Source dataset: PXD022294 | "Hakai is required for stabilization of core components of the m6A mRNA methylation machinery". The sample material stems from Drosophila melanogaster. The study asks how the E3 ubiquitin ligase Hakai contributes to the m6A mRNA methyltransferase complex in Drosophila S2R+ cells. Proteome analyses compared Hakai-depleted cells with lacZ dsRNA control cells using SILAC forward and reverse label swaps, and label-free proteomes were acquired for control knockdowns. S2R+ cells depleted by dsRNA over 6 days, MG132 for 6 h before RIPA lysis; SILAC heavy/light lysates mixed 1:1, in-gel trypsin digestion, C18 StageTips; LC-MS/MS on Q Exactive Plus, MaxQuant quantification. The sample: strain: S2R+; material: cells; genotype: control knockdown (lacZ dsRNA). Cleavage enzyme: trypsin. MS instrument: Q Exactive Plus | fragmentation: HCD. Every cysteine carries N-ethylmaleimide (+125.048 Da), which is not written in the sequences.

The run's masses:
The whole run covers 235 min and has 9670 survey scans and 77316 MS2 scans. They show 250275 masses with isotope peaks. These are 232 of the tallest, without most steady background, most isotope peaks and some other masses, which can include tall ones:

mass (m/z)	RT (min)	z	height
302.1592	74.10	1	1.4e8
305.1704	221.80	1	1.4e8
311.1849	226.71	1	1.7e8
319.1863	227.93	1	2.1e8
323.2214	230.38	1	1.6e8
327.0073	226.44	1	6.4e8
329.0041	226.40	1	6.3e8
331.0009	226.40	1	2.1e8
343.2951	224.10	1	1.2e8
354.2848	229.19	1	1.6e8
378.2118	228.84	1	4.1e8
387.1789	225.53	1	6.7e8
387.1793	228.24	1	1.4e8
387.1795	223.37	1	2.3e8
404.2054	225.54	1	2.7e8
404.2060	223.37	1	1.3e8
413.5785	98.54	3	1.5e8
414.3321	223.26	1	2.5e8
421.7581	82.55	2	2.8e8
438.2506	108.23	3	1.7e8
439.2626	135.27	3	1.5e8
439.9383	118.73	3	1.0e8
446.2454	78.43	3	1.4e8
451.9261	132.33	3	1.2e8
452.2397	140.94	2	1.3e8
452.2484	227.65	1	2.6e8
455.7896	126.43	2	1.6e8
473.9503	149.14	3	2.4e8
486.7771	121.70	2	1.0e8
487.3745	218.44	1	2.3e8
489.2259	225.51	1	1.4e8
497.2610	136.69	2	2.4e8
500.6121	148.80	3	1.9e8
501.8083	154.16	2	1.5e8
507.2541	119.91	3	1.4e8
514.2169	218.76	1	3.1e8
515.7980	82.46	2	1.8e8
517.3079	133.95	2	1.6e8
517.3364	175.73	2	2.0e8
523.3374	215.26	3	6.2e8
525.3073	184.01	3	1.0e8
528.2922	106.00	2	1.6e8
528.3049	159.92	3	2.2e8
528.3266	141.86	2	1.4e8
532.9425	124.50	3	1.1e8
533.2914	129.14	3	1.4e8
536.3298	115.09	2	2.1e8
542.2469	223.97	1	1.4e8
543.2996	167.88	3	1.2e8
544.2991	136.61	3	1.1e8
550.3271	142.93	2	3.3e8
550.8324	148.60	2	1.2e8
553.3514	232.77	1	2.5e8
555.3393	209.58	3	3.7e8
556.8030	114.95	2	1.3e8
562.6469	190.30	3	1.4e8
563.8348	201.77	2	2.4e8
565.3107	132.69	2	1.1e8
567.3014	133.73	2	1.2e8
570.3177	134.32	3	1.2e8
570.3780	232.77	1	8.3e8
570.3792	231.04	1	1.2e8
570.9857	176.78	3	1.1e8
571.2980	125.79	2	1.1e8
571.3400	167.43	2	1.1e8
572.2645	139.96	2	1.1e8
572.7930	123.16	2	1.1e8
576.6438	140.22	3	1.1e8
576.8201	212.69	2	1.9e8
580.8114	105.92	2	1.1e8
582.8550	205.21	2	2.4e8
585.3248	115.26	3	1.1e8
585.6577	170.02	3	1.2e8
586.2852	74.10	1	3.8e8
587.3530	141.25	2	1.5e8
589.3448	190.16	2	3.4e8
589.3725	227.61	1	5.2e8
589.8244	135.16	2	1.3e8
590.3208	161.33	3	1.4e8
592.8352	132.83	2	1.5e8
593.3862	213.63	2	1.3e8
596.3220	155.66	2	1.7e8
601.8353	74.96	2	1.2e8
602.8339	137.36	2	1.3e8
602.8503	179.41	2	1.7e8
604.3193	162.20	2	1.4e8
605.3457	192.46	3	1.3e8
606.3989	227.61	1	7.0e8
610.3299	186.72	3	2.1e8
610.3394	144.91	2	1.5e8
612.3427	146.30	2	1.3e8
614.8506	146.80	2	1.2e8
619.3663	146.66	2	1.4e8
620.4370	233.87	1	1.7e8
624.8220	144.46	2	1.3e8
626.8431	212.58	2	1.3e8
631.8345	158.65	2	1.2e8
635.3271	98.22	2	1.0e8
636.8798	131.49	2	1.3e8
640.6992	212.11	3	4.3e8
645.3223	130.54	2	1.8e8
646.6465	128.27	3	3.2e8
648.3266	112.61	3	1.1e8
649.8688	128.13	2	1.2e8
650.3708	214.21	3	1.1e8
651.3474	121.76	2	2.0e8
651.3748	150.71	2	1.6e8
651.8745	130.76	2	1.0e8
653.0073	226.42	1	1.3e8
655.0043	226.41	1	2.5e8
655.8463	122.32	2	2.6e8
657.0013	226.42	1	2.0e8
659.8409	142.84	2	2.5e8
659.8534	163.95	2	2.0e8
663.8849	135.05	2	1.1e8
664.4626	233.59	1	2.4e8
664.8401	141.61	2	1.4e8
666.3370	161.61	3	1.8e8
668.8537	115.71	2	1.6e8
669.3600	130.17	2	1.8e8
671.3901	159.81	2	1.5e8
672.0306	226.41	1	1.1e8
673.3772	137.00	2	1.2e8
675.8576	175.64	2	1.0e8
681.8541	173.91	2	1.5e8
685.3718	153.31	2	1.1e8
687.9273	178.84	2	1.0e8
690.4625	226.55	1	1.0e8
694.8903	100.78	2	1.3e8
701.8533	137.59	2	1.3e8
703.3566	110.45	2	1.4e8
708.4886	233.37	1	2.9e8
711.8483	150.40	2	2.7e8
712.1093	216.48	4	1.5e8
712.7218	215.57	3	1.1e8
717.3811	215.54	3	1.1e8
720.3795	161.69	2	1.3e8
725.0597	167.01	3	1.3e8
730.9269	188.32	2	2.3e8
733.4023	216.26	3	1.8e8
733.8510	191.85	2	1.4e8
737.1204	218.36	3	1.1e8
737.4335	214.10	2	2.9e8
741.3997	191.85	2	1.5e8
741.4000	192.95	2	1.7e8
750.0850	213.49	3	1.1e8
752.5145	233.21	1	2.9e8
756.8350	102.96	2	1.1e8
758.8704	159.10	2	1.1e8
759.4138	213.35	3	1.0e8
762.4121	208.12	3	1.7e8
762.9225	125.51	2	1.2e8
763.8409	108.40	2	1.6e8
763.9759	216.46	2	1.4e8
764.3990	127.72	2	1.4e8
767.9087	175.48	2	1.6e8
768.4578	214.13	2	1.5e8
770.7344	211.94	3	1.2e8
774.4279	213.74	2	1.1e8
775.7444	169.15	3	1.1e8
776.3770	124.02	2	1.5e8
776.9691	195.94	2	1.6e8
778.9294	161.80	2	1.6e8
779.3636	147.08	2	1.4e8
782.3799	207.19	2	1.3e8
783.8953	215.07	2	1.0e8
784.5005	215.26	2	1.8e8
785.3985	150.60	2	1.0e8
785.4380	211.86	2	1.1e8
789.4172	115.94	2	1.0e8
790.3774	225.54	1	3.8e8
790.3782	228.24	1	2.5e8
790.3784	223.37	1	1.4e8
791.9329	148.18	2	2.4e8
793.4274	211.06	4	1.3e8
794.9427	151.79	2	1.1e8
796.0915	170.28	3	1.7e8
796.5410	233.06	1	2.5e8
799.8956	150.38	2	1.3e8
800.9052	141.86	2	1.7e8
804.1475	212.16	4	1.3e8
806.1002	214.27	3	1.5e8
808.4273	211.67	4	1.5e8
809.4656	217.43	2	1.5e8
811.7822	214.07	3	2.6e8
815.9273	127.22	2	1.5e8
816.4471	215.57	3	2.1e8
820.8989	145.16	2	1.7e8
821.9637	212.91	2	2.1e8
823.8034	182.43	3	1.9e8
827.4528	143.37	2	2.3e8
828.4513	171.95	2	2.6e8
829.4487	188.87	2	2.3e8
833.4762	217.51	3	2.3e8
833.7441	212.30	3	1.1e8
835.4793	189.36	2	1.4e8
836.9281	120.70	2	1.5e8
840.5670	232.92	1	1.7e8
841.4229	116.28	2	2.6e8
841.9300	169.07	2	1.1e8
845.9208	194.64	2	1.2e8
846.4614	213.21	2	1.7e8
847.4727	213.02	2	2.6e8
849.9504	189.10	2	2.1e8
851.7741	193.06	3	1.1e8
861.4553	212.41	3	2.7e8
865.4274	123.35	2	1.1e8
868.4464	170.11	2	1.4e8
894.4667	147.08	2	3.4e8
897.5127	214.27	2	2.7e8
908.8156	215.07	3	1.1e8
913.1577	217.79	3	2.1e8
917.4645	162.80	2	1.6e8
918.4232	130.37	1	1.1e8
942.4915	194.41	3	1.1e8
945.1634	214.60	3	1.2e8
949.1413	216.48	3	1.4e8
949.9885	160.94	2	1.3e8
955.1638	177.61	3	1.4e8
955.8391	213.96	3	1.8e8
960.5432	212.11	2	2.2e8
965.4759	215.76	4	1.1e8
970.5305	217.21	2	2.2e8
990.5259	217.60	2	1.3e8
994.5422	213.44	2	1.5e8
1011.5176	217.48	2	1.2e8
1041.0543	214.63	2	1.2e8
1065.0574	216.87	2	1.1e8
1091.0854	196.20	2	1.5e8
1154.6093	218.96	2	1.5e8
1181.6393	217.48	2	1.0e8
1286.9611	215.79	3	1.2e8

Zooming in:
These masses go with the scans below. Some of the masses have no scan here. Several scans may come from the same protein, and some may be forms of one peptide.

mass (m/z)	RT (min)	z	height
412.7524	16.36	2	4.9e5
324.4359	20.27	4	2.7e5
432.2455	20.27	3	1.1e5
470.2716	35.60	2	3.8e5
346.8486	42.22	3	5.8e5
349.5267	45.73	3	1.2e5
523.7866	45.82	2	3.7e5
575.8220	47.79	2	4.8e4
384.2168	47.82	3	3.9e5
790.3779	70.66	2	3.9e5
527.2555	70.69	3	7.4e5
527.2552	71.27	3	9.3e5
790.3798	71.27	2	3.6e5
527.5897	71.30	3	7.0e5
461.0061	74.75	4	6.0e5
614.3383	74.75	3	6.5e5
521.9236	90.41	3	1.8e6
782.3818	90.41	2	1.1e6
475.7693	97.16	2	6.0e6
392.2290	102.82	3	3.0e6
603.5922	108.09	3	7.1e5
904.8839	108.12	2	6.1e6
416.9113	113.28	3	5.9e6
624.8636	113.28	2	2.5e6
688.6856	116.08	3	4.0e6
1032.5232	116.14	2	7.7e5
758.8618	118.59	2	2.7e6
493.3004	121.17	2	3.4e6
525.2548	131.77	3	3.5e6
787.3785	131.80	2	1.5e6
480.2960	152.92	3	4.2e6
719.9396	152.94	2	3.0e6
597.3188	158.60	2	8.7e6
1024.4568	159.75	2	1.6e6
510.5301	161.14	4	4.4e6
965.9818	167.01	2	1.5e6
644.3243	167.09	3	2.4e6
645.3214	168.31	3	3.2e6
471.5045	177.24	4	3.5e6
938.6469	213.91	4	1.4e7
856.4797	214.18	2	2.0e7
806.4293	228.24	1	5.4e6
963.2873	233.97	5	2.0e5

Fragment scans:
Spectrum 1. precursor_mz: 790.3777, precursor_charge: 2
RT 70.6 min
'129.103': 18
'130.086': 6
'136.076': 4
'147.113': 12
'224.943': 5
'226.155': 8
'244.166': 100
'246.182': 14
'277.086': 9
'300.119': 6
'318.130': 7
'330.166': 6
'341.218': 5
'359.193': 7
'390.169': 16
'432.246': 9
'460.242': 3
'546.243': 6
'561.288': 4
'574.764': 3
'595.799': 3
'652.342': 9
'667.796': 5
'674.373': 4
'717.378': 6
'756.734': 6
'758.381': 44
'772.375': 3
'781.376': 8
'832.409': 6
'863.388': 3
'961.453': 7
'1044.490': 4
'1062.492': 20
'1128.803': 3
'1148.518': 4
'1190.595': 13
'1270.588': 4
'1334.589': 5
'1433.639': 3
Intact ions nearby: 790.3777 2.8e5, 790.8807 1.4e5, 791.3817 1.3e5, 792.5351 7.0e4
Proposed peptides:
#1 M[Oxidation]EIKTEDGLDGEVK	0.99
Assigned peaks: 758.381 precursor-CH4SO²⁺, 1062.492 y10, 129.103 y1-H2O, 390.169 b3, 246.182 y2, 1190.595 y11, 147.113 y1, 432.246 y4, 277.086 b2, 652.342 y12²⁺, 781.376 precursor-H2O²⁺, 961.453 y9, 359.193 y7²⁺, 717.378 y7, 832.409 y8, 130.086 y1-NH3, 1334.589 b12, 667.796 b12²⁺, 1148.518 b10, 1270.588 b12-CH4SO, 1044.490 y10-H2O, 1433.639 b13, 863.388 b7, 574.764 b10²⁺, 595.799 y11²⁺

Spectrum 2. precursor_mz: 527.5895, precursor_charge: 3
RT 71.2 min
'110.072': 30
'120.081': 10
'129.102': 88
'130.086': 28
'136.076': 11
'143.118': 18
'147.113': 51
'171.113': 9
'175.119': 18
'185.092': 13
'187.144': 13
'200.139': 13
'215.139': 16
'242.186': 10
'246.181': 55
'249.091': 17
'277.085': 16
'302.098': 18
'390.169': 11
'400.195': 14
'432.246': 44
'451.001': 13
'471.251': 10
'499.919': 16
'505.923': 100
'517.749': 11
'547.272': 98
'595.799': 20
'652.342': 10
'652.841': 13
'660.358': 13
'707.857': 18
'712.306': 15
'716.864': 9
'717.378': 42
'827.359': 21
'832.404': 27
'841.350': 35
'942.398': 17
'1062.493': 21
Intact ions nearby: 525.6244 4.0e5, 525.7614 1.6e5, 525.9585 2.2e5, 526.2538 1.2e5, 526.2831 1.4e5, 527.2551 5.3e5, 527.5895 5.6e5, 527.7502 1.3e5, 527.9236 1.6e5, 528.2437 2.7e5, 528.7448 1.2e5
Proposed peptides:
#1 M[Oxidation]EIKTEDGLDGEVK via the M+1 peak	0.99
Assigned peaks: 505.923 precursor-CH4SO³⁺, 547.272 y5, 129.102 y1-H2O, 246.181 y2, 147.113 y1, 432.246 y4, 717.378 y7, 130.086 y1-NH3, 832.404 y8, 1062.493 y10, 595.799 y11²⁺, 302.098 int(EDG), 707.857 y13-H2O²⁺, 143.118 int(GL-CO), 249.091 a2, 277.085 b2, 652.841 y12²⁺+i, 660.358 y6, 390.169 b3, 242.186 int(IK), 652.342 y12²⁺, 171.113 int(GL), 716.864 y13²⁺

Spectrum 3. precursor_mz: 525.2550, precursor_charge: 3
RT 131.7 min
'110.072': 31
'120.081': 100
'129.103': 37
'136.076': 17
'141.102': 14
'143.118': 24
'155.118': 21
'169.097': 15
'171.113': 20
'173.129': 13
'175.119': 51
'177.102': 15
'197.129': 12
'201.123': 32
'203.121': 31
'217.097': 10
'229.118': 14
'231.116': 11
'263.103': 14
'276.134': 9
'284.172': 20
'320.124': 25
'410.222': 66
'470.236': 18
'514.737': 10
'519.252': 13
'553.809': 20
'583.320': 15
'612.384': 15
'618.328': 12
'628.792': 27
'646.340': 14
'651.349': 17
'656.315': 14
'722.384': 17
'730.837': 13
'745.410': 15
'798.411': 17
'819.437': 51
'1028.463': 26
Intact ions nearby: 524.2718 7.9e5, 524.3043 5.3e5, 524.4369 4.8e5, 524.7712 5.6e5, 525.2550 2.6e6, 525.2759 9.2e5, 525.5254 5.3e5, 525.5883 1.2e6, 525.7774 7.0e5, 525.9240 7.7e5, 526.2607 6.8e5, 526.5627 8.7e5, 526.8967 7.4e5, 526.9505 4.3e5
Proposed peptides:
#1 LGFDIDDGSALADHK	0.99
Assigned peaks: 120.081 F immonium, 129.103 y1-H2O, 110.072 H immonium, 628.792 y12²⁺, 1028.463 y10, 320.124 int(GFD), 143.118 a2, 171.113 b2, 284.172 y2, 470.236 y4, 798.411 y8, 583.320 y5, 519.252 precursor-H2O³⁺, 730.837 y14²⁺, 514.737 y10²⁺

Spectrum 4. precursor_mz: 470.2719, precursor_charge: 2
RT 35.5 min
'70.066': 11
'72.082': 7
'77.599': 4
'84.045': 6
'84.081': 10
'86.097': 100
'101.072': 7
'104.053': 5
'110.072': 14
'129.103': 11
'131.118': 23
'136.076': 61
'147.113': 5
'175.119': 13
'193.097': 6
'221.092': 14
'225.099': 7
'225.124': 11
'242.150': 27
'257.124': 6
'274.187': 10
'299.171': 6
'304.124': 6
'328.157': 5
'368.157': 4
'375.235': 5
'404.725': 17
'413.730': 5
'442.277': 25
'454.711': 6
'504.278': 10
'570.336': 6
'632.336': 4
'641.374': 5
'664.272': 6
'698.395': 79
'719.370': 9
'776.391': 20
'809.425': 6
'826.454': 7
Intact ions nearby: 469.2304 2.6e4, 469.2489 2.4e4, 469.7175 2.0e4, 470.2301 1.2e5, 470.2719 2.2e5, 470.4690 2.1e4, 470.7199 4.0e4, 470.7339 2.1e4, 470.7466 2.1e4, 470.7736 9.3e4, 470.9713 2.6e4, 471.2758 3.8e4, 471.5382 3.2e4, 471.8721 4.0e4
Proposed peptides:
#1 IQGAQPAVR	0.99
Assigned peaks: 86.097 L/I immonium, 698.395 y7, 242.150 b2, 442.277 y4, 175.119 y1, 225.124 b2-NH3, 70.066 P immonium, 274.187 y2, 101.072 Q immonium, 826.454 y8, 72.082 V immonium, 84.045 Q-NH3 immonium, 570.336 y5, 299.171 b3, 257.124 int(QGA), 809.425 y8-NH3, 641.374 y6, 413.730 y8²⁺

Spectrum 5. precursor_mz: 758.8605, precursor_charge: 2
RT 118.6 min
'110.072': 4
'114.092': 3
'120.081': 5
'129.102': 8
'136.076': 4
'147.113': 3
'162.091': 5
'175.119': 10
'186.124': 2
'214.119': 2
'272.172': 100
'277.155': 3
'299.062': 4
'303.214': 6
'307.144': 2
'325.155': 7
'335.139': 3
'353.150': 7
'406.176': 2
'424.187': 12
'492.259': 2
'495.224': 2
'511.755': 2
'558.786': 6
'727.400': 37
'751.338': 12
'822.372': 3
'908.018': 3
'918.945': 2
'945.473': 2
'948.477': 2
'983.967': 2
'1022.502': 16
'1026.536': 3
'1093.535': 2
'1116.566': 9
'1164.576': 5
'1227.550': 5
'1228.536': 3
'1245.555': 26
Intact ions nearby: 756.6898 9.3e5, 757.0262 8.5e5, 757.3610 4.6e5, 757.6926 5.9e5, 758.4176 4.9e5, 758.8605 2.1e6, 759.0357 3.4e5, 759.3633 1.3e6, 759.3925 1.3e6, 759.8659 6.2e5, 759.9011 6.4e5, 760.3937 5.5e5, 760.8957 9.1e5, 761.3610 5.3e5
Proposed peptides: none found

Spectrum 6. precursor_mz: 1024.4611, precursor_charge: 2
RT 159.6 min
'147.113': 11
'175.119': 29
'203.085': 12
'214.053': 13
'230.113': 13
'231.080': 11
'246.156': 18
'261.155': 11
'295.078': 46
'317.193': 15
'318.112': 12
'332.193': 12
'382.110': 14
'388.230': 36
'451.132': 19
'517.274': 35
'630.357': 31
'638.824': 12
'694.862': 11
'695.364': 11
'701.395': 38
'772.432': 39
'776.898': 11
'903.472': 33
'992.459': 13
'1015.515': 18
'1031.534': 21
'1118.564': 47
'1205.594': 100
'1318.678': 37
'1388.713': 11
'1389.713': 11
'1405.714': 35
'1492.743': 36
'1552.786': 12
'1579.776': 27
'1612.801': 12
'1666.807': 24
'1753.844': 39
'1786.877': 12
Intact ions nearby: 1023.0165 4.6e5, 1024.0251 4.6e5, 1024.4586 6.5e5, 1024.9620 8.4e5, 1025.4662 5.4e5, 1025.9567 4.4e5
Proposed peptides:
#1 M[Oxidation]M[Oxidation]SSSSSLSSQMAALEAAAR	0.99
Assigned peaks: 1205.594 y12, 1118.564 y11, 295.078 b2, 1753.844 y18, 772.432 y8, 701.395 y7, 1318.678 y13, 1492.743 y15, 388.230 y4, 1405.714 y14, 517.274 y5, 903.472 y9, 630.357 y6, 175.119 y1, 1579.776 y16, 1666.807 y17, 1031.534 y10, 451.132 b4-H2O, 246.156 y2, 317.193 y3, 382.110 b3, 992.459 precursor-CH4SO²⁺, 318.112 b3-CH4SO, 203.085 int(MA), 231.080 b2-CH4SO

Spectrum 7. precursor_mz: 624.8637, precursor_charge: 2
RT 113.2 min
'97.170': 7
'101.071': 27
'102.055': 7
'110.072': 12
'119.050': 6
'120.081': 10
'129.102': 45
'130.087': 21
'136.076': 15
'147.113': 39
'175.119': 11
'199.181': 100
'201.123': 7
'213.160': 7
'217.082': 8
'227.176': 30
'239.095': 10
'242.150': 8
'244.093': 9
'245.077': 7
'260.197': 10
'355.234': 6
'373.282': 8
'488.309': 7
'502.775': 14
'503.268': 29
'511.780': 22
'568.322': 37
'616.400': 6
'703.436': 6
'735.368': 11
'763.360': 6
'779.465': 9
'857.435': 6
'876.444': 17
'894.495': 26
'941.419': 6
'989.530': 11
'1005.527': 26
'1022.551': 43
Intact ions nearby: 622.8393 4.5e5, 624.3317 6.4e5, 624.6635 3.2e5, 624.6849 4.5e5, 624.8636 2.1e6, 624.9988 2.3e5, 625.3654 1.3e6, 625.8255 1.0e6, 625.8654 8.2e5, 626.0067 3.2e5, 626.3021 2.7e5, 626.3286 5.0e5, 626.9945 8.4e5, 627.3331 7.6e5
Proposed peptides:
#1 IIQDYKDILK	0.99
Assigned peaks: 199.181 a2, 129.102 y1-H2O, 1022.551 y8, 147.113 y1, 568.322 y9²⁺, 227.176 b2, 503.268 y8-NH3²⁺, 101.071 Q immonium, 894.495 y7, 1005.527 y8-NH3, 511.780 y8²⁺, 130.087 y1-NH3, 876.444 b7, 136.076 Y immonium, 502.775 y8-H2O²⁺, 989.530 b8, 260.197 y2, 244.093 int(QD), 779.465 y6, 242.150 int(IQ), 373.282 y3, 488.309 y4, 616.400 y5, 355.234 b3

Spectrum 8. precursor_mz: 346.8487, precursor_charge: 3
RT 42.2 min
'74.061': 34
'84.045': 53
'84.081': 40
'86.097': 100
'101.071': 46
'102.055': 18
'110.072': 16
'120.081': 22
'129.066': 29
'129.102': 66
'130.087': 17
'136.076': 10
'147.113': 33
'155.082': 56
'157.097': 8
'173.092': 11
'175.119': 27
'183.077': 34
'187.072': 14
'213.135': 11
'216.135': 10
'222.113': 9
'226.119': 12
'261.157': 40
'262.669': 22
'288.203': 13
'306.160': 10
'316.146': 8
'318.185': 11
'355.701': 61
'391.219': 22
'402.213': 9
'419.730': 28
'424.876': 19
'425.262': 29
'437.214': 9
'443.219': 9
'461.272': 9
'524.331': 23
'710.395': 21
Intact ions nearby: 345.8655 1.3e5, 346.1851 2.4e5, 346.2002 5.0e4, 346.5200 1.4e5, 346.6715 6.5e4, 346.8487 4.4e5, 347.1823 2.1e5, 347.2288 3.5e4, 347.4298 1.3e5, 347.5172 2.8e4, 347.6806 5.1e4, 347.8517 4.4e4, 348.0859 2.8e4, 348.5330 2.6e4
Proposed peptides:
#1 EAGAGEVHIR	0.99
Assigned peaks: 86.097 L/I immonium, 355.701 y6²⁺, 84.045 E-H2O immonium, 101.071 int(AG-CO), 183.077 b2-H2O, 129.066 int(AG), 425.262 y3, 419.730 y8²⁺, 175.119 y1, 524.331 y4, 262.669 y4²⁺, 391.219 y7²⁺, 710.395 y6, 102.055 a1, 110.072 H immonium, 187.072 int(GE), 288.203 y2, 173.092 a2, 213.135 y3²⁺, 318.185 y5-H2O²⁺

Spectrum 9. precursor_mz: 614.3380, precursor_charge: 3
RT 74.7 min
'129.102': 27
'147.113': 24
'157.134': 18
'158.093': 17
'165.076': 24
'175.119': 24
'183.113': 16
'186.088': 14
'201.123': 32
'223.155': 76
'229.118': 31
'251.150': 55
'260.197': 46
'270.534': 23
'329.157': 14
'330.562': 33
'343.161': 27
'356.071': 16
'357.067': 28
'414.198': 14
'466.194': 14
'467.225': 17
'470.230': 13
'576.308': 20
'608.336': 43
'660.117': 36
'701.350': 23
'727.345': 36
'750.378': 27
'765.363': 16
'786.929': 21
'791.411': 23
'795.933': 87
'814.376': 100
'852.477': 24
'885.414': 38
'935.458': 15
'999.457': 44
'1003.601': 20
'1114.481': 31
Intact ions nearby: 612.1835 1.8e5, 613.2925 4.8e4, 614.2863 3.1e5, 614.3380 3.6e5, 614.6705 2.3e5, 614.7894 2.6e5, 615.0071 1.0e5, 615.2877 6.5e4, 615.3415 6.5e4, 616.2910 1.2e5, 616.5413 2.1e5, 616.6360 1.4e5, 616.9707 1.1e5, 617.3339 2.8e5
Proposed peptides:
#1 HIAGGQHHTVILTTDLK	0.99
Assigned peaks: 795.933 y15²⁺, 223.155 a2, 251.150 b2, 260.197 y2, 608.336 precursor-H2O³⁺, 129.102 y1-H2O, 147.113 y1, 852.477 y16²⁺, 791.411 b15²⁺, 701.350 b7, 786.929 y15-H2O²⁺, 576.308 b11²⁺, 1003.601 y9, 186.088 int(AGG), 470.230 b9²⁺

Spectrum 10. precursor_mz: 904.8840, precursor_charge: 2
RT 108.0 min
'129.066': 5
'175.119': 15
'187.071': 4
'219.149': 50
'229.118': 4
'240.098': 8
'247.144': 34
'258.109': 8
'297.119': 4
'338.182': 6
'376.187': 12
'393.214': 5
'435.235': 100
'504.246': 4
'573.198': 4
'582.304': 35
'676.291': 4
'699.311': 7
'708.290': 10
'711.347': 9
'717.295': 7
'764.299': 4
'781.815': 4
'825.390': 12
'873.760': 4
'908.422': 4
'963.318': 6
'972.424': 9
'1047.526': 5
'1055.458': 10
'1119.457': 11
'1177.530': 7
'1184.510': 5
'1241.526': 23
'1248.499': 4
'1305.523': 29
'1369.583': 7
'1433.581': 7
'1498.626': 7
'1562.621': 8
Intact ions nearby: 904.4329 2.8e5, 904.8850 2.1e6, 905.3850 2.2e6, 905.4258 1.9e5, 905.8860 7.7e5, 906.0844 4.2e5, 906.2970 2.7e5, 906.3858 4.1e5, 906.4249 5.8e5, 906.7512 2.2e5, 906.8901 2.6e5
Proposed peptides:
#1 FVEQGEM[Oxidation]M[Oxidation]NEFPYR	0.99
Assigned peaks: 435.235 y3, 219.149 a2, 582.304 y4, 247.144 b2, 1305.523 y10, 1241.526 y10-CH4SO, 175.119 y1, 376.187 b3, 825.390 y6, 1119.457 y8, 1055.458 y8-CH4SO, 708.290 y11-H2O²⁺, 972.424 y7, 711.347 y5, 1562.621 y12, 240.098 int(EQ-H2O), 258.109 int(EQ), 1369.583 y11-CH4SO, 1433.581 y11, 717.295 y11²⁺, 1498.626 y12-CH4SO, 338.182 y2, 1184.510 y9-CH4SO, 504.246 b4, 781.815 y12²⁺, 1248.499 y9, 908.422 y7-CH4SO, 229.118 int(VE), 187.071 int(GE)

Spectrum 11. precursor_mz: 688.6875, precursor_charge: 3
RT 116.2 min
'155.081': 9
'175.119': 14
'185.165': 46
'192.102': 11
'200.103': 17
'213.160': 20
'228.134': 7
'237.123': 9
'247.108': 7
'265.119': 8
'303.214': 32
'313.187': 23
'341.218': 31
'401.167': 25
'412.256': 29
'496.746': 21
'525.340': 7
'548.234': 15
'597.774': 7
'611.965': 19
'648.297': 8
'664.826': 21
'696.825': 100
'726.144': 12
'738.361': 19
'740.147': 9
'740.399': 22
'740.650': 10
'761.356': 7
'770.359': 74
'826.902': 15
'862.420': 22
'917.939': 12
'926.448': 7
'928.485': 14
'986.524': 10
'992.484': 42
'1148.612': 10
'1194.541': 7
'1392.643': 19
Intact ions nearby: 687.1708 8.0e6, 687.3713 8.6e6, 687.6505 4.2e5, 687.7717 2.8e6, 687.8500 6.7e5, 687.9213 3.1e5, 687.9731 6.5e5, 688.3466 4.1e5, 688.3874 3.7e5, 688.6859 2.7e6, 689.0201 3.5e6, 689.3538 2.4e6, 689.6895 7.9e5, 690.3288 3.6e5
Proposed peptides:
#1 LVQAIFPTSDPTTM[Oxidation]QDKR	0.99
Assigned peaks: 696.825 y12²⁺, 770.359 y13²⁺, 185.165 a2, 992.484 y8, 303.214 y2, 341.218 b3, 412.256 b4, 401.167 int(PTSD), 313.187 int(QAI), 862.420 y15²⁺, 664.826 y12-CH4SO²⁺, 496.746 y8²⁺, 213.160 b2, 1392.643 y12, 738.361 y13-CH4SO²⁺, 200.103 int(QA), 826.902 y14²⁺, 175.119 y1, 928.485 y8-CH4SO, 917.939 y16-NH3²⁺, 648.297 y11²⁺, 926.448 y16²⁺, 525.340 b5, 597.774 y10²⁺, 228.134 int(VQ), 761.356 y13-H2O²⁺, 1194.541 y10

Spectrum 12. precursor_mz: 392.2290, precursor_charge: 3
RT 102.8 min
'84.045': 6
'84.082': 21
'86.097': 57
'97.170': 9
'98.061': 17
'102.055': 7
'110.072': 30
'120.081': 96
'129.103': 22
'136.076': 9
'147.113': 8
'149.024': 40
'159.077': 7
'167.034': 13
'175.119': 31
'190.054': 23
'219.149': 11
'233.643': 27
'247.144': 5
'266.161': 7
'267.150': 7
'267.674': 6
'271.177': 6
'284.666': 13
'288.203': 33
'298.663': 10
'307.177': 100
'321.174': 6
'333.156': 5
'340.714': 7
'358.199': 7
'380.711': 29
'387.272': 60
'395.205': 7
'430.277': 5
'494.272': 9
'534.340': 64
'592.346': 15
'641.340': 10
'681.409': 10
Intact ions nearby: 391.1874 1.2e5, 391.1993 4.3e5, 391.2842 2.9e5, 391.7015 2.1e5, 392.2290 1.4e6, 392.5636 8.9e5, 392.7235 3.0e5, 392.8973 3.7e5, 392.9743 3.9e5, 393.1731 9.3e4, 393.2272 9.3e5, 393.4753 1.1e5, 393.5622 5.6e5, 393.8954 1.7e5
Proposed peptides:
#1 HKEVFFVIR	0.99
Assigned peaks: 120.081 F immonium, 534.340 y4, 387.272 y3, 86.097 L/I immonium, 288.203 y2, 175.119 y1, 110.072 H immonium, 84.082 K-NH3 immonium, 219.149 int(VF-CO), 681.409 y5, 641.340 b5, 494.272 b4, 266.161 b2, 102.055 E immonium, 395.205 b3, 321.174 b5²⁺, 271.177 y2-NH3, 267.674 y4²⁺, 84.045 E-H2O immonium, 247.144 int(VF)

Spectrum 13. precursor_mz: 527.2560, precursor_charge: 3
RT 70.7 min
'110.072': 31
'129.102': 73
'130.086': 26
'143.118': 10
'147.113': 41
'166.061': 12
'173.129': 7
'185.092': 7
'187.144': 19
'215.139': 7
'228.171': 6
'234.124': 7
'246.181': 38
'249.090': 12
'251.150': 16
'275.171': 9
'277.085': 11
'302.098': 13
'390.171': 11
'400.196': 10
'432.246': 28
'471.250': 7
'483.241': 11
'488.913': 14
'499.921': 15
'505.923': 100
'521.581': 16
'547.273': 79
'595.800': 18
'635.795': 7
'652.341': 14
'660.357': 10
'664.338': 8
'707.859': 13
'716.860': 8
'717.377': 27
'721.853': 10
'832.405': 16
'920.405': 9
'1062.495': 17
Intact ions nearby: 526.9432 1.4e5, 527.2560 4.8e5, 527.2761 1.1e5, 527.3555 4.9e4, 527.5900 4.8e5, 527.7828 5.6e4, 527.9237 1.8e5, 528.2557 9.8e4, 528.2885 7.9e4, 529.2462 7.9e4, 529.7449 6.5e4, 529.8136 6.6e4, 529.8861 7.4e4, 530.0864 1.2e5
Same neutral mass as scan 1, in a different charge state and at about the same time. Recurring here: scan 1's y1, y2, y4, y7, y8, y10, y11²⁺ and y12²⁺.
Proposed peptides:
#1 M[Oxidation]EIKTEDGLDGEVK	0.99
Assigned peaks: 505.923 precursor-CH4SO³⁺, 547.273 y5, 129.102 y1-H2O, 147.113 y1, 246.181 y2, 432.246 y4, 717.377 y7, 130.086 y1-NH3, 595.800 y11²⁺, 1062.495 y10, 521.581 precursor-NH3³⁺, 832.405 y8, 652.341 y12²⁺, 707.859 y13-H2O²⁺, 302.098 int(EDG), 249.090 a2, 390.171 b3, 277.085 b2, 660.357 y6, 920.405 b8, 716.860 y13²⁺, 228.171 y2-H2O

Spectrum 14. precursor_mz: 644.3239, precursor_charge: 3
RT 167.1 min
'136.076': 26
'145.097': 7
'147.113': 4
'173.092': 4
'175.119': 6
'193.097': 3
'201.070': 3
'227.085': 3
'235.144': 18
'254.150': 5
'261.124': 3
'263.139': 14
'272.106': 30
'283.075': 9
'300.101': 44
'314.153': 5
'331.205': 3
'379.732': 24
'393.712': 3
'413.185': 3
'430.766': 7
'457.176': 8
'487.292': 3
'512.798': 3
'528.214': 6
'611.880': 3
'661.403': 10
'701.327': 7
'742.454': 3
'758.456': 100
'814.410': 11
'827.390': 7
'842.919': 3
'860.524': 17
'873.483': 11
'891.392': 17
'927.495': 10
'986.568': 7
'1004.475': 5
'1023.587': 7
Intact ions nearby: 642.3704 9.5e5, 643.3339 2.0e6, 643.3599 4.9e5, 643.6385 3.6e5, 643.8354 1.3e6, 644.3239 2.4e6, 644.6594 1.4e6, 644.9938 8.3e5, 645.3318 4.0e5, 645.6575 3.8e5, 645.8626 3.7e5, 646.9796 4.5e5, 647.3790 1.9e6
Proposed peptides:
#1 TAVYHEILLGYM[Oxidation]DYVK	0.90
Assigned peaks: 136.076 Y immonium, 891.392 y7, 814.410 b7, 927.495 b8, 145.097 a2, 701.327 b6, 827.390 y7-CH4SO, 1004.475 y8, 254.150 b3-H2O, 173.092 b2, 147.113 y1
Looks chimeric with: ACLDPPLYLR (2+), giving 175.119 y1, 300.101 b2, 413.185 b3, 528.214 b4, 661.403 y5, 758.456 y6, 873.483 y7, 986.568 y8

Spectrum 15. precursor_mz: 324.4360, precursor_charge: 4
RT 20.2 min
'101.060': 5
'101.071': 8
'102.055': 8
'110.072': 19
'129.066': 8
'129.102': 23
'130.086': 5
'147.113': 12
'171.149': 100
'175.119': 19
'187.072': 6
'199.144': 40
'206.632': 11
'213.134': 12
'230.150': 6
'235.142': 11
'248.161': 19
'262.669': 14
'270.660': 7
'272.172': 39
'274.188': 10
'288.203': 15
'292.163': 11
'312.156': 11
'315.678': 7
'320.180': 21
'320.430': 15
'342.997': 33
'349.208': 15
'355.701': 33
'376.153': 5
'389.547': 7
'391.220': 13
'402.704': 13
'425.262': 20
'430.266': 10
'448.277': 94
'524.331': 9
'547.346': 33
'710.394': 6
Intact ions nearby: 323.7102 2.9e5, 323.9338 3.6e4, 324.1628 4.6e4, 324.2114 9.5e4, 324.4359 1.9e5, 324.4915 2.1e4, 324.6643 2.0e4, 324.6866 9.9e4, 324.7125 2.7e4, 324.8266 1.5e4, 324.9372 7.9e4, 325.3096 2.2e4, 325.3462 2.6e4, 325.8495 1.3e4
Relative to scan 8, this peptide measures about 256.19 Da heavier. The peaks in common include that scan's y2, y3, y3²⁺, y4, y4²⁺, y6, y6²⁺ and y7²⁺.
Proposed peptides:
#1 KKEAGAGEVHIR	0.99
Assigned peaks: 355.701 y6²⁺, 129.102 b2²⁺, 320.180 precursor-NH3⁴⁺, 425.262 y3, 110.072 H immonium, 175.119 y1, 288.203 y2, 320.430 precursor-NH3⁴⁺+i, 262.669 y4²⁺, 391.220 y7²⁺, 213.134 y3²⁺, 524.331 y4, 102.055 E immonium, 389.547 y11³⁺, 710.394 y6

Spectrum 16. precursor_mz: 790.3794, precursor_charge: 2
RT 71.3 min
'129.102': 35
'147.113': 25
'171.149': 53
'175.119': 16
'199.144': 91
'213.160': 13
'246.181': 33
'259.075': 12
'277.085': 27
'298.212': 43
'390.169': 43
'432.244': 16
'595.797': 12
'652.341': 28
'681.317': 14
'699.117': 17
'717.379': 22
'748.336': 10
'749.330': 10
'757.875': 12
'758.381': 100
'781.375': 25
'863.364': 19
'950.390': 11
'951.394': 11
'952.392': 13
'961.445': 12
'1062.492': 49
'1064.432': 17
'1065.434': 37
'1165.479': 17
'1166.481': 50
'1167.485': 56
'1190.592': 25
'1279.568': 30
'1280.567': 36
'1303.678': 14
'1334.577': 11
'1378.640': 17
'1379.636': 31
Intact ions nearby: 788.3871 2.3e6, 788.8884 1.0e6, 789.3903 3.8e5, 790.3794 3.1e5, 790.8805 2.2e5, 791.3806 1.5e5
The same neutral mass as scan 13, in a different charge state. The peaks in common include scan 13's b3, y1, y2, y4, y7, y10, y11²⁺ and y12²⁺.
Proposed peptides:
#1 M[Oxidation]EIKTEDGLDGEVK	0.99
Assigned peaks: 758.381 precursor-CH4SO²⁺, 1062.492 y10, 390.169 b3, 129.102 y1-H2O, 246.181 y2, 652.341 y12²⁺, 277.085 b2, 147.113 y1, 1190.592 y11, 781.375 precursor-H2O²⁺, 717.379 y7, 432.244 y4, 1303.678 y12, 961.445 y9, 259.075 b2-H2O, 595.797 y11²⁺, 1334.577 b12

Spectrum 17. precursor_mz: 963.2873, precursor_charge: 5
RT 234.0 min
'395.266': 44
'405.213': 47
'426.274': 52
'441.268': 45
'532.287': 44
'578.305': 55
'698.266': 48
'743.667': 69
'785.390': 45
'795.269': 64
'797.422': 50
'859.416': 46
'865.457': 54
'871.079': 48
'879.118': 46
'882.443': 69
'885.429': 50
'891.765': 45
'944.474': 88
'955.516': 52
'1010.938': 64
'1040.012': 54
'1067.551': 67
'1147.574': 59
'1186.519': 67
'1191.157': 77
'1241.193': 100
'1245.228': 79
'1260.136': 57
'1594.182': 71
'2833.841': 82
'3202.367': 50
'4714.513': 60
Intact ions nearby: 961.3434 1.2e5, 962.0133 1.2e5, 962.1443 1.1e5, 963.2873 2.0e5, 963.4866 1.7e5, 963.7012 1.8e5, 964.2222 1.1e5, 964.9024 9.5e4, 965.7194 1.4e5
Proposed peptides: no peptide assigned

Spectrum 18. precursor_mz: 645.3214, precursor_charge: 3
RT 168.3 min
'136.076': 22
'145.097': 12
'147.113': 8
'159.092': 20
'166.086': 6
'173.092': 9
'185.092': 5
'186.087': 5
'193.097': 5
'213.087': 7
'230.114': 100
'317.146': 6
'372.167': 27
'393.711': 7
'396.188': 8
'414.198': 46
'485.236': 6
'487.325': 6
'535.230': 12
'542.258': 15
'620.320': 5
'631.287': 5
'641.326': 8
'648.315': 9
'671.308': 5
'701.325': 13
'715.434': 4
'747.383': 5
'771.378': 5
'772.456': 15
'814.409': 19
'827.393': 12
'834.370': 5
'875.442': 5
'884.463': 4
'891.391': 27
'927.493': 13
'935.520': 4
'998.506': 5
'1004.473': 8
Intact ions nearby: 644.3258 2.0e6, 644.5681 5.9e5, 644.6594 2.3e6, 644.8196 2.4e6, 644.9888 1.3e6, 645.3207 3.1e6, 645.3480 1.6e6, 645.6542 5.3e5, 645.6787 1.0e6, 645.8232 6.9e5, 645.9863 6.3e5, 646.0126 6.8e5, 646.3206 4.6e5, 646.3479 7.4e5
Proposed peptides:
#1 TAVYHEILLGYM[Oxidation]DYVK via the M+3 peak	0.90
Assigned peaks: 891.391 y7, 136.076 Y immonium, 814.409 b7, 701.325 b6, 927.493 b8, 145.097 a2, 827.393 y7-CH4SO, 173.092 b2, 1004.473 y8, 147.113 y1, 671.308 y5, 834.370 y6

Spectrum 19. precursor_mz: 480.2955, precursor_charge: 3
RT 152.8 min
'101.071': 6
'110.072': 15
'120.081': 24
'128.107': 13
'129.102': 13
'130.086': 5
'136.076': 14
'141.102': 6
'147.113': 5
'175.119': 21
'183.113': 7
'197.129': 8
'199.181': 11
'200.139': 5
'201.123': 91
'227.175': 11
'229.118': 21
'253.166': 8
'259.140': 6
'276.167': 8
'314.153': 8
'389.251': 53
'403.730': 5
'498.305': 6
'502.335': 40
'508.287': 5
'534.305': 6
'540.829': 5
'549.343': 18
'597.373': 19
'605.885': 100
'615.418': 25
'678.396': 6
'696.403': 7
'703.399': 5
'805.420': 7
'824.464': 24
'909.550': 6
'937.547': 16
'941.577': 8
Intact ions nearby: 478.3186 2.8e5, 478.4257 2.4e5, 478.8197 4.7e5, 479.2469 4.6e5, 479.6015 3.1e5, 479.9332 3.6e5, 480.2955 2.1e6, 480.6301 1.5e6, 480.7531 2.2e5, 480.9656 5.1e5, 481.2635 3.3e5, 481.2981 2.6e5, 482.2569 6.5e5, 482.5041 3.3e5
Proposed peptides:
#1 DLLRPTQLIITR	0.99
Assigned peaks: 605.885 y10²⁺, 201.123 a2, 389.251 y3, 502.335 y4, 615.418 y5, 824.464 b7, 229.118 b2, 175.119 y1, 597.373 y10-NH3²⁺, 549.343 y9²⁺, 937.547 b8, 199.181 int(LL-CO), 227.175 int(LL), 276.167 y2, 941.577 y8, 696.403 b6, 259.140 y2-NH3, 678.396 b6-H2O, 101.071 Q immonium, 498.305 b4, 909.550 a8, 403.730 b7-H2O²⁺, 540.829 y9-NH3²⁺

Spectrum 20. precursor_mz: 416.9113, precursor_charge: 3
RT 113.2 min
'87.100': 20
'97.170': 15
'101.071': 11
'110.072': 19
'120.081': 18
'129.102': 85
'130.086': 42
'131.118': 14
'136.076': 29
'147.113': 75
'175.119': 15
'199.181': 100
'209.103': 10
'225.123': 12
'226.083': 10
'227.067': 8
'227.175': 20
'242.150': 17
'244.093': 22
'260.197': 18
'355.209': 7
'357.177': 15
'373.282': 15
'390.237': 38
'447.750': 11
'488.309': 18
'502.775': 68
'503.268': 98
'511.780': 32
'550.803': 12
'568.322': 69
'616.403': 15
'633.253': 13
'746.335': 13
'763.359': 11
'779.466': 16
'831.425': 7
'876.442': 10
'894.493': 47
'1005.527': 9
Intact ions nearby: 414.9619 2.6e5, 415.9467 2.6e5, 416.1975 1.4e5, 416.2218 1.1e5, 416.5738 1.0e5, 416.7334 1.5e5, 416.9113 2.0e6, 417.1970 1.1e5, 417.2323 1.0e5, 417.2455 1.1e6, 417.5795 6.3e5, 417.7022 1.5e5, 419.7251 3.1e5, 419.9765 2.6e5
The same neutral mass as scan 7, at another charge and at about the same time. The peaks in common include scan 7's y2, y3, y4, y5, y6, y7, y8²⁺ and y9²⁺.
Proposed peptides:
#1 IIQDYKDILK	0.99
Assigned peaks: 199.181 a2, 503.268 y8-NH3²⁺, 129.102 y1-H2O, 147.113 y1, 568.322 y9²⁺, 502.775 y8-H2O²⁺, 894.493 y7, 130.086 y1-NH3, 390.237 y6²⁺, 511.780 y8²⁺, 136.076 Y immonium, 244.093 int(QD), 227.175 b2, 260.197 y2, 488.309 y4, 242.150 int(IQ), 779.466 y6, 616.403 y5, 373.282 y3, 357.177 int(IQD), 447.750 y7²⁺, 101.071 Q immonium, 876.442 b7, 1005.527 y8-NH3

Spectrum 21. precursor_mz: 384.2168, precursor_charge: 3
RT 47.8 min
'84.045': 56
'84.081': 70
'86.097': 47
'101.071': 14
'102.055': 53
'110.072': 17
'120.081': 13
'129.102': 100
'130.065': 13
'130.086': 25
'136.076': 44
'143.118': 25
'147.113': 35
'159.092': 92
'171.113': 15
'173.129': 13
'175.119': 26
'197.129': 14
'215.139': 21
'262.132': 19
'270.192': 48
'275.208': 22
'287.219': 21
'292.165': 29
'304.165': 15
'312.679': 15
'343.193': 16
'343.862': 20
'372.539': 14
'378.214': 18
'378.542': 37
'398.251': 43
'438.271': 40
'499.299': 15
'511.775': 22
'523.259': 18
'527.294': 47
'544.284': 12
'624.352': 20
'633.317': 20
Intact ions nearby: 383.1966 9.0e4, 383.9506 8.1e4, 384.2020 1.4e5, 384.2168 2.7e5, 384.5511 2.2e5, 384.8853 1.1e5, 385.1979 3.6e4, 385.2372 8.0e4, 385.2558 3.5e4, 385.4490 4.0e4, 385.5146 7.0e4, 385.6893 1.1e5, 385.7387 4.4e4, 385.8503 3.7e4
Proposed peptides:
#1 RLQEWYKK	0.99
Assigned peaks: 129.102 y1-H2O, 159.092 W immonium, 84.081 K-NH3 immonium, 84.045 E-H2O immonium, 102.055 E immonium, 270.192 b2, 527.294 b4, 86.097 L/I immonium, 136.076 Y immonium, 398.251 b3, 438.271 y3, 378.542 precursor-NH3³⁺, 147.113 y1, 292.165 int(YK), 130.086 y1-NH3, 275.208 y2, 624.352 y4, 378.214 precursor-H2O³⁺, 304.165 y4-NH3²⁺, 312.679 y4²⁺, 499.299 a4, 101.071 Q immonium

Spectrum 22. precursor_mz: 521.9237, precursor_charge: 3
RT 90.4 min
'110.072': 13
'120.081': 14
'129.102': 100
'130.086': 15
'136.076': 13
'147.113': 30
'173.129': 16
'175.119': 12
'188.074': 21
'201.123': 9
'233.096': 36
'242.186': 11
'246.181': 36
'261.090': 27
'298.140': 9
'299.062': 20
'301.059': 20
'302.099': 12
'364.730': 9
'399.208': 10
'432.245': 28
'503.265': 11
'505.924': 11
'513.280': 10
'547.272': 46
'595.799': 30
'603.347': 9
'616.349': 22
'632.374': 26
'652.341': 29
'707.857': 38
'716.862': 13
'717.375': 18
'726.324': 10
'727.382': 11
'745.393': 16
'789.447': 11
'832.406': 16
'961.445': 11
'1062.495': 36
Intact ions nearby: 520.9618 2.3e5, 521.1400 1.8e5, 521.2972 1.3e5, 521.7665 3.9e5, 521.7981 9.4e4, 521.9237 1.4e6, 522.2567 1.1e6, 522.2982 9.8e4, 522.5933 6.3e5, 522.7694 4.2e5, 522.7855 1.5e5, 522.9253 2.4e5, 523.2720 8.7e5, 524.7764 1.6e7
Compared with scan 1, the neutral mass is about 15.99 Da lighter. The peaks in common include that scan's y2, y4, y7, y8, y9, y10, y11²⁺ and y12²⁺. Moved by the same mass: scan 1's b2 to 261.090.
Proposed peptides:
#1 MEIKTEDGLDGEVK	0.99
Assigned peaks: 129.102 y1-H2O, 547.272 y5, 707.857 y13-H2O²⁺, 246.181 y2, 1062.495 y10, 233.096 a2, 147.113 y1, 595.799 y11²⁺, 652.341 y12²⁺, 432.245 y4, 261.090 b2, 717.375 y7, 832.406 y8, 130.086 y1-NH3, 716.862 y13²⁺, 302.099 int(EDG), 242.186 int(IK), 961.445 y9

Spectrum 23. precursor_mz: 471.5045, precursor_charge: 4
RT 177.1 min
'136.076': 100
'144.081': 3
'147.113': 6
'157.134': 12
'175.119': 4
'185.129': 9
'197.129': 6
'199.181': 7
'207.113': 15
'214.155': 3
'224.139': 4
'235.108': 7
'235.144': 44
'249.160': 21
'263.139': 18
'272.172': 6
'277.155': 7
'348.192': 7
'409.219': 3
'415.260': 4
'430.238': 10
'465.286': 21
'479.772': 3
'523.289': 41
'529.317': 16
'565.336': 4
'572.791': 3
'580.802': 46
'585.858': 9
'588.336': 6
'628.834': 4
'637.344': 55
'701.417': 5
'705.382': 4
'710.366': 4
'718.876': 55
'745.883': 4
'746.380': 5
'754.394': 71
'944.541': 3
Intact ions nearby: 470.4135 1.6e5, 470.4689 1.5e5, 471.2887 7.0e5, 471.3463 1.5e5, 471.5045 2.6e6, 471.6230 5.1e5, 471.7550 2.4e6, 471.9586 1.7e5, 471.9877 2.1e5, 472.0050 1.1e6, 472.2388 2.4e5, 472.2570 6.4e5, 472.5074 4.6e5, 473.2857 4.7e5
Proposed peptides:
#1 VYIAYLDSVHFFRPR	0.99
Assigned peaks: 136.076 Y immonium, 754.394 y12²⁺, 637.344 y10²⁺, 718.876 y11²⁺, 580.802 y9²⁺, 235.144 a2, 523.289 y8²⁺, 249.160 int(YI-CO), 263.139 b2, 207.113 int(AY-CO), 157.134 int(IA-CO), 430.238 y6²⁺, 185.129 int(IA), 235.108 int(AY), 277.155 int(YI), 348.192 int(YIA), 272.172 y2, 746.380 y12-NH3²⁺+i, 628.834 y10-NH3²⁺, 175.119 y1, 745.883 y12-NH3²⁺, 710.366 y11-NH3²⁺, 705.382 y5-NH3, 479.772 y7²⁺

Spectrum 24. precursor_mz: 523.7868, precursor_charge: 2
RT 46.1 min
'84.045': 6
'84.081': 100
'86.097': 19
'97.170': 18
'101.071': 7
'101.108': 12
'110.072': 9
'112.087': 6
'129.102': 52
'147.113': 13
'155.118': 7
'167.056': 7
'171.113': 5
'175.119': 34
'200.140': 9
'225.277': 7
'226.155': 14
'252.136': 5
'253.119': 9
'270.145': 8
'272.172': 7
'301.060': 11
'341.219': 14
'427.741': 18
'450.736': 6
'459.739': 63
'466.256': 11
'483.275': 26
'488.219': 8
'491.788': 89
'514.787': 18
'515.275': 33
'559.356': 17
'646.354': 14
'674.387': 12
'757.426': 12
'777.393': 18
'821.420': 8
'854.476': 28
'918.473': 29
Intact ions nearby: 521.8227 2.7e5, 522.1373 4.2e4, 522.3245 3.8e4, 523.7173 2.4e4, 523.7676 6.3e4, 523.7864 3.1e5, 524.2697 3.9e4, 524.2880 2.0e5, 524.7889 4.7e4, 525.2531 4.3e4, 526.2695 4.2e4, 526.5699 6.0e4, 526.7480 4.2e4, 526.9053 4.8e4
Proposed peptides:
#1 KPM[Oxidation]DLGTIR	0.99
Assigned peaks: 84.081 K-NH3 immonium, 491.788 precursor-CH4SO²⁺, 459.739 y8²⁺, 175.119 y1, 515.275 precursor-NH3²⁺, 918.473 y8, 854.476 y8-CH4SO, 86.097 L/I immonium, 427.741 y8-CH4SO²⁺, 514.787 precursor-H2O²⁺, 559.356 y5, 226.155 b2, 674.387 y6, 757.426 y7-CH4SO, 101.108 a1, 821.420 y7, 488.219 b4, 450.736 y8-H2O²⁺, 112.087 R-NH3 immonium

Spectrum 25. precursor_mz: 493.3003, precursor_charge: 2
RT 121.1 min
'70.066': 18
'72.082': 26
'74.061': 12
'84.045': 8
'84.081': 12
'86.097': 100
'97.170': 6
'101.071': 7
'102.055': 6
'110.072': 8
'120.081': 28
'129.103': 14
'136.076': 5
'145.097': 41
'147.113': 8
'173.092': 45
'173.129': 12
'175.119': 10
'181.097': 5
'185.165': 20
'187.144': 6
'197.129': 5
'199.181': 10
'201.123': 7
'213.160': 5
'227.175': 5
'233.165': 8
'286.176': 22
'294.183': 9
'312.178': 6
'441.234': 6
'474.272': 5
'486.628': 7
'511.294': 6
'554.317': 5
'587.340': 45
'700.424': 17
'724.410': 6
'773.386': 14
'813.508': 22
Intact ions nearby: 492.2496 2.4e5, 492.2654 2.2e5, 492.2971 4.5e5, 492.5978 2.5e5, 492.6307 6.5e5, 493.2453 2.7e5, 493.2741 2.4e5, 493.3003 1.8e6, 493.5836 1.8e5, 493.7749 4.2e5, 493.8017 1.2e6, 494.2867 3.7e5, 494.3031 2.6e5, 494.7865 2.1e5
Proposed peptides:
#1 TALLPTLEK	0.99
Assigned peaks: 86.097 L/I immonium, 587.340 y5, 173.092 b2, 145.097 a2, 813.508 y7, 286.176 b3, 70.066 P immonium, 700.424 y6, 129.103 y1-H2O, 84.081 K-NH3 immonium, 74.061 a1, 199.181 int(LL-CO), 84.045 E-H2O immonium, 147.113 y1, 102.055 E immonium, 441.234 int(PTLE), 227.175 int(LL)

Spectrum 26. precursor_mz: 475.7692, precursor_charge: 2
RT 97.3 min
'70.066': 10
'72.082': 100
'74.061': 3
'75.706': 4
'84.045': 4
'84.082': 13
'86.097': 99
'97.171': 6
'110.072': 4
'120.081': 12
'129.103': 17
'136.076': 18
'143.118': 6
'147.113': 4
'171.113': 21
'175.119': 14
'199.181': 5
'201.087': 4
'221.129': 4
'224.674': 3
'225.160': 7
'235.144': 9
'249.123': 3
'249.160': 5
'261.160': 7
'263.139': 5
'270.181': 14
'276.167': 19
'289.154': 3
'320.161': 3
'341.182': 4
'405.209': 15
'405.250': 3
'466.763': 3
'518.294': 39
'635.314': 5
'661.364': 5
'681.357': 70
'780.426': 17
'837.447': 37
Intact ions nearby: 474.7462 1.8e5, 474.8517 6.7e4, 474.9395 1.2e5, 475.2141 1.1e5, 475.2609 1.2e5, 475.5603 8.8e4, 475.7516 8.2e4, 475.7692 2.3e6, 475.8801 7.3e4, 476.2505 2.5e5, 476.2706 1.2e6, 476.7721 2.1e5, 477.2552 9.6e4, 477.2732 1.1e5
Proposed peptides:
#1 LGVYIETR	0.99
Assigned peaks: 72.082 V immonium, 86.097 L/I immonium, 681.357 y5, 518.294 y4, 837.447 y7, 171.113 b2, 276.167 y2, 136.076 Y immonium, 780.426 y6, 405.209 y3, 270.181 b3, 175.119 y1, 235.144 int(VY-CO), 143.118 a2, 263.139 int(VY), 84.045 E-H2O immonium, 341.182 y5²⁺, 320.161 int(GVY), 74.061 T immonium, 466.763 precursor-H2O²⁺

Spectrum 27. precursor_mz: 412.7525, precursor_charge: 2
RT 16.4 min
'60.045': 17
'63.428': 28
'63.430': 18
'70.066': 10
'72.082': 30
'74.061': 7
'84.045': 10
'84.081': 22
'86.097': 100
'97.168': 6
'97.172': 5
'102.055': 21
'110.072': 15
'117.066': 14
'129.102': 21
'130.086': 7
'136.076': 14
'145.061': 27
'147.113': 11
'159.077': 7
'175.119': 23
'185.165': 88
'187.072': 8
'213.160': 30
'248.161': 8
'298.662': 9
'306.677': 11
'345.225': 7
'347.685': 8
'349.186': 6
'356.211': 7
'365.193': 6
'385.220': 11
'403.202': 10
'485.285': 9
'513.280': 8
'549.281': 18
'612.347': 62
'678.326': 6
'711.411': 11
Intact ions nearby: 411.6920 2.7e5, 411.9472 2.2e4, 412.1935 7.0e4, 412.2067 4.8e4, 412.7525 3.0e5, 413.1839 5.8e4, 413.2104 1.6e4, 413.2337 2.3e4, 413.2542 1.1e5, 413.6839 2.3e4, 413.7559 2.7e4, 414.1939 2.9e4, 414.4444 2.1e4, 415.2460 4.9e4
Proposed peptides:
#1 LVVQHTK	0.99
Assigned peaks: 86.097 L/I immonium, 185.165 a2, 612.347 y5, 213.160 b2, 72.082 V immonium, 84.081 K-NH3 immonium, 129.102 y1-H2O, 110.072 H immonium, 306.677 y5²⁺, 711.411 y6, 385.220 y3, 147.113 y1, 84.045 Q-NH3 immonium, 513.280 y4, 248.161 y2, 356.211 y6²⁺, 74.061 T immonium, 130.086 y1-NH3, 365.193 int(VQH)

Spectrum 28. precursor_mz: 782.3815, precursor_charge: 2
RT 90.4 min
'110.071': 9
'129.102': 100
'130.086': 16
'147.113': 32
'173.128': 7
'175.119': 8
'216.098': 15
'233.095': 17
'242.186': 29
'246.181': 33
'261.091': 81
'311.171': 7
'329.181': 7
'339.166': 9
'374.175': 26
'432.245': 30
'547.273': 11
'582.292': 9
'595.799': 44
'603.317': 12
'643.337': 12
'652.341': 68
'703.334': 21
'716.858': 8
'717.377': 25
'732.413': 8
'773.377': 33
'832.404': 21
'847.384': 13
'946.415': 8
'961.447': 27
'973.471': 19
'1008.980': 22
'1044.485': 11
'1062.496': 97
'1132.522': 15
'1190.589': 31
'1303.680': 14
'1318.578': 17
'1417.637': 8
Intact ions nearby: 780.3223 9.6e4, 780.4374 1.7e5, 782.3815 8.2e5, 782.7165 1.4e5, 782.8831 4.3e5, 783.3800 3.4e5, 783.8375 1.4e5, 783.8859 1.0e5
Same neutral mass as scan 22, in a different charge state and at about the same time. Recurring here: that scan's y5, y7, y8, y9, y10, y11²⁺, y12²⁺ and y13²⁺.
Proposed peptides:
#1 MEIKTEDGLDGEVK	0.99
Assigned peaks: 129.102 y1-H2O, 1062.496 y10, 261.091 b2, 652.341 y12²⁺, 595.799 y11²⁺, 246.181 y2, 773.377 precursor-H2O²⁺, 147.113 y1, 1190.589 y11, 432.245 y4, 242.186 int(IK), 961.447 y9, 374.175 b3, 717.377 y7, 832.404 y8, 233.095 a2, 1318.578 b12, 130.086 y1-NH3, 1132.522 b10, 1303.680 y12, 847.384 b7, 603.317 b5, 1044.485 y10-H2O, 547.273 y5, 716.858 y13²⁺

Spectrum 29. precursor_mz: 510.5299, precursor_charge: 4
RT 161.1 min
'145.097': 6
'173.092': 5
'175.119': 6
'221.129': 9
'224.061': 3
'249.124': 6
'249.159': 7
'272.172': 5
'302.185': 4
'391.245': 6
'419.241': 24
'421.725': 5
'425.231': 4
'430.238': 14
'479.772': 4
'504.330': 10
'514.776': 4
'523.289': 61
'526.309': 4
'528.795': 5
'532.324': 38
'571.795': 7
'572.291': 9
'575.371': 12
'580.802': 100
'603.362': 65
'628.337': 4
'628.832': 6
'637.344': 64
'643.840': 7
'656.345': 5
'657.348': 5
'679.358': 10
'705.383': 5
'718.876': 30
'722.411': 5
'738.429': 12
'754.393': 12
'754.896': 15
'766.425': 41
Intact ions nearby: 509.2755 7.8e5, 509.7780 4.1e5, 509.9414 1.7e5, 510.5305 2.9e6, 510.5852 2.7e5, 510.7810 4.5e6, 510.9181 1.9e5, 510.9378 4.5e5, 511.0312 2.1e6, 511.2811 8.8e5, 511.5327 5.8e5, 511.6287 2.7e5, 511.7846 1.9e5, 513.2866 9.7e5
Against scan 23, this peptide measures about 156.10 Da heavier. Shared peaks include scan 23's y2, y6²⁺, y7²⁺, y8²⁺, y9²⁺, y10²⁺, y11²⁺ and y12²⁺. Shifted by that mass: that scan's b2 to 419.241 (b3 here).
Proposed peptides:
#1 RVYIAYLDSVHFFRPR	0.99
Assigned peaks: 580.802 y9²⁺, 603.362 b5, 637.344 y10²⁺, 523.289 y8²⁺, 766.425 b6, 532.324 b4, 718.876 y11²⁺, 419.241 b3, 754.896 y12²⁺+i, 430.238 y6²⁺, 738.429 a6, 575.371 a5, 754.393 y12²⁺, 504.330 a4, 572.291 y9-NH3²⁺, 571.795 y9-H2O²⁺, 391.245 a3, 628.832 y10-NH3²⁺, 175.119 y1, 705.383 y5-NH3, 272.172 y2, 421.725 y6-NH3²⁺, 722.411 y5, 425.231 y10³⁺, 628.337 y15³⁺, 479.772 y7²⁺, 514.776 y8-NH3²⁺, 302.185 b5²⁺

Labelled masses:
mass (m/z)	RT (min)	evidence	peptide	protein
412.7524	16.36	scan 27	LVVQHTK	nej
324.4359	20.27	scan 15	KKEAGAGEVHIR	nej
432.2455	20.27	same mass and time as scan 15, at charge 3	KKEAGAGEVHIR	nej
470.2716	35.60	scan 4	IQGAQPAVR	nej
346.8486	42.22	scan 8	EAGAGEVHIR	nej
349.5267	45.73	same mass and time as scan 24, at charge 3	KPM[Oxidation]DLGTIR	nej
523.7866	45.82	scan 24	KPM[Oxidation]DLGTIR	nej
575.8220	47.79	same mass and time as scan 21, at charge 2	RLQEWYKK	nej
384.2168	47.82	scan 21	RLQEWYKK	nej
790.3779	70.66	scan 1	M[Oxidation]EIKTEDGLDGEVK	nej
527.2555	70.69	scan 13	M[Oxidation]EIKTEDGLDGEVK	nej
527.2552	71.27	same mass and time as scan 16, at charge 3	M[Oxidation]EIKTEDGLDGEVK	nej
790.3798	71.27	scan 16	M[Oxidation]EIKTEDGLDGEVK	nej
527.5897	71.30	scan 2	M[Oxidation]EIKTEDGLDGEVK via the M+1 peak	nej
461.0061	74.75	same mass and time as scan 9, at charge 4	HIAGGQHHTVILTTDLK	Rcc1
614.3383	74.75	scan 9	HIAGGQHHTVILTTDLK	Rcc1
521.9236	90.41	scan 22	MEIKTEDGLDGEVK	nej
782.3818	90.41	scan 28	MEIKTEDGLDGEVK	nej
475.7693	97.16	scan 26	LGVYIETR	nej
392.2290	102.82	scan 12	HKEVFFVIR	nej
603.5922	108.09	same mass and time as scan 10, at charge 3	FVEQGEM[Oxidation]M[Oxidation]NEFPYR	nej
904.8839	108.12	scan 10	FVEQGEM[Oxidation]M[Oxidation]NEFPYR	nej
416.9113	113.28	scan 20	IIQDYKDILK	nej
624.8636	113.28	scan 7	IIQDYKDILK	nej
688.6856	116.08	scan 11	LVQAIFPTSDPTTM[Oxidation]QDKR	nej
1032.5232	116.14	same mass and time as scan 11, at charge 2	LVQAIFPTSDPTTM[Oxidation]QDKR	nej
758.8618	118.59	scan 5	unknown	-
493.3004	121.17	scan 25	TALLPTLEK	nej
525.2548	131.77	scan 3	LGFDIDDGSALADHK	nej
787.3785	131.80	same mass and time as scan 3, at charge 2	LGFDIDDGSALADHK	nej
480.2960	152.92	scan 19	DLLRPTQLIITR	Rcc1
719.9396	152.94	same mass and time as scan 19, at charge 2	DLLRPTQLIITR	Rcc1
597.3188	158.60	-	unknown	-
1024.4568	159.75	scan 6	M[Oxidation]M[Oxidation]SSSSSLSSQMAALEAAAR	nej
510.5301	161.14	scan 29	RVYIAYLDSVHFFRPR	nej
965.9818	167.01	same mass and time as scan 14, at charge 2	TAVYHEILLGYM[Oxidation]DYVK	nej
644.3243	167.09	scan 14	TAVYHEILLGYM[Oxidation]DYVK	nej
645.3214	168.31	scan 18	TAVYHEILLGYM[Oxidation]DYVK via the M+3 peak	nej
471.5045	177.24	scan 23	VYIAYLDSVHFFRPR	nej
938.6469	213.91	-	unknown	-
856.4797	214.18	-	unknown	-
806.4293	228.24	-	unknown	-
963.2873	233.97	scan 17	unknown	-

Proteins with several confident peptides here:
- Scans 1, 2, 3, 4, 6, 7, 8, 10, 11, 12, 13, 14, 15, 16, 18, 20, 21, 22, 23, 24, 25, 26, 27, 28 and 29: 18 peptides of histone acetyltransferase (nej, M9MS40). These scans cover residues 758-766, 965-982, 1512-1531, 1612-1625, 1710-1718, 1749-1757, 1962-1969, 1976-1987, 2006-2019, 2055-2070, 2074-2089, 2125-2132, 2142-2151, 2262-2270, 2379-2393 and 2433-2439 of its 3282 residues.
- Scans 9 and 19: 2 peptides of Regulator of chromosome condensation (Rcc1, P25171). These scans cover residues 228-239 and 297-313 of its 547 residues.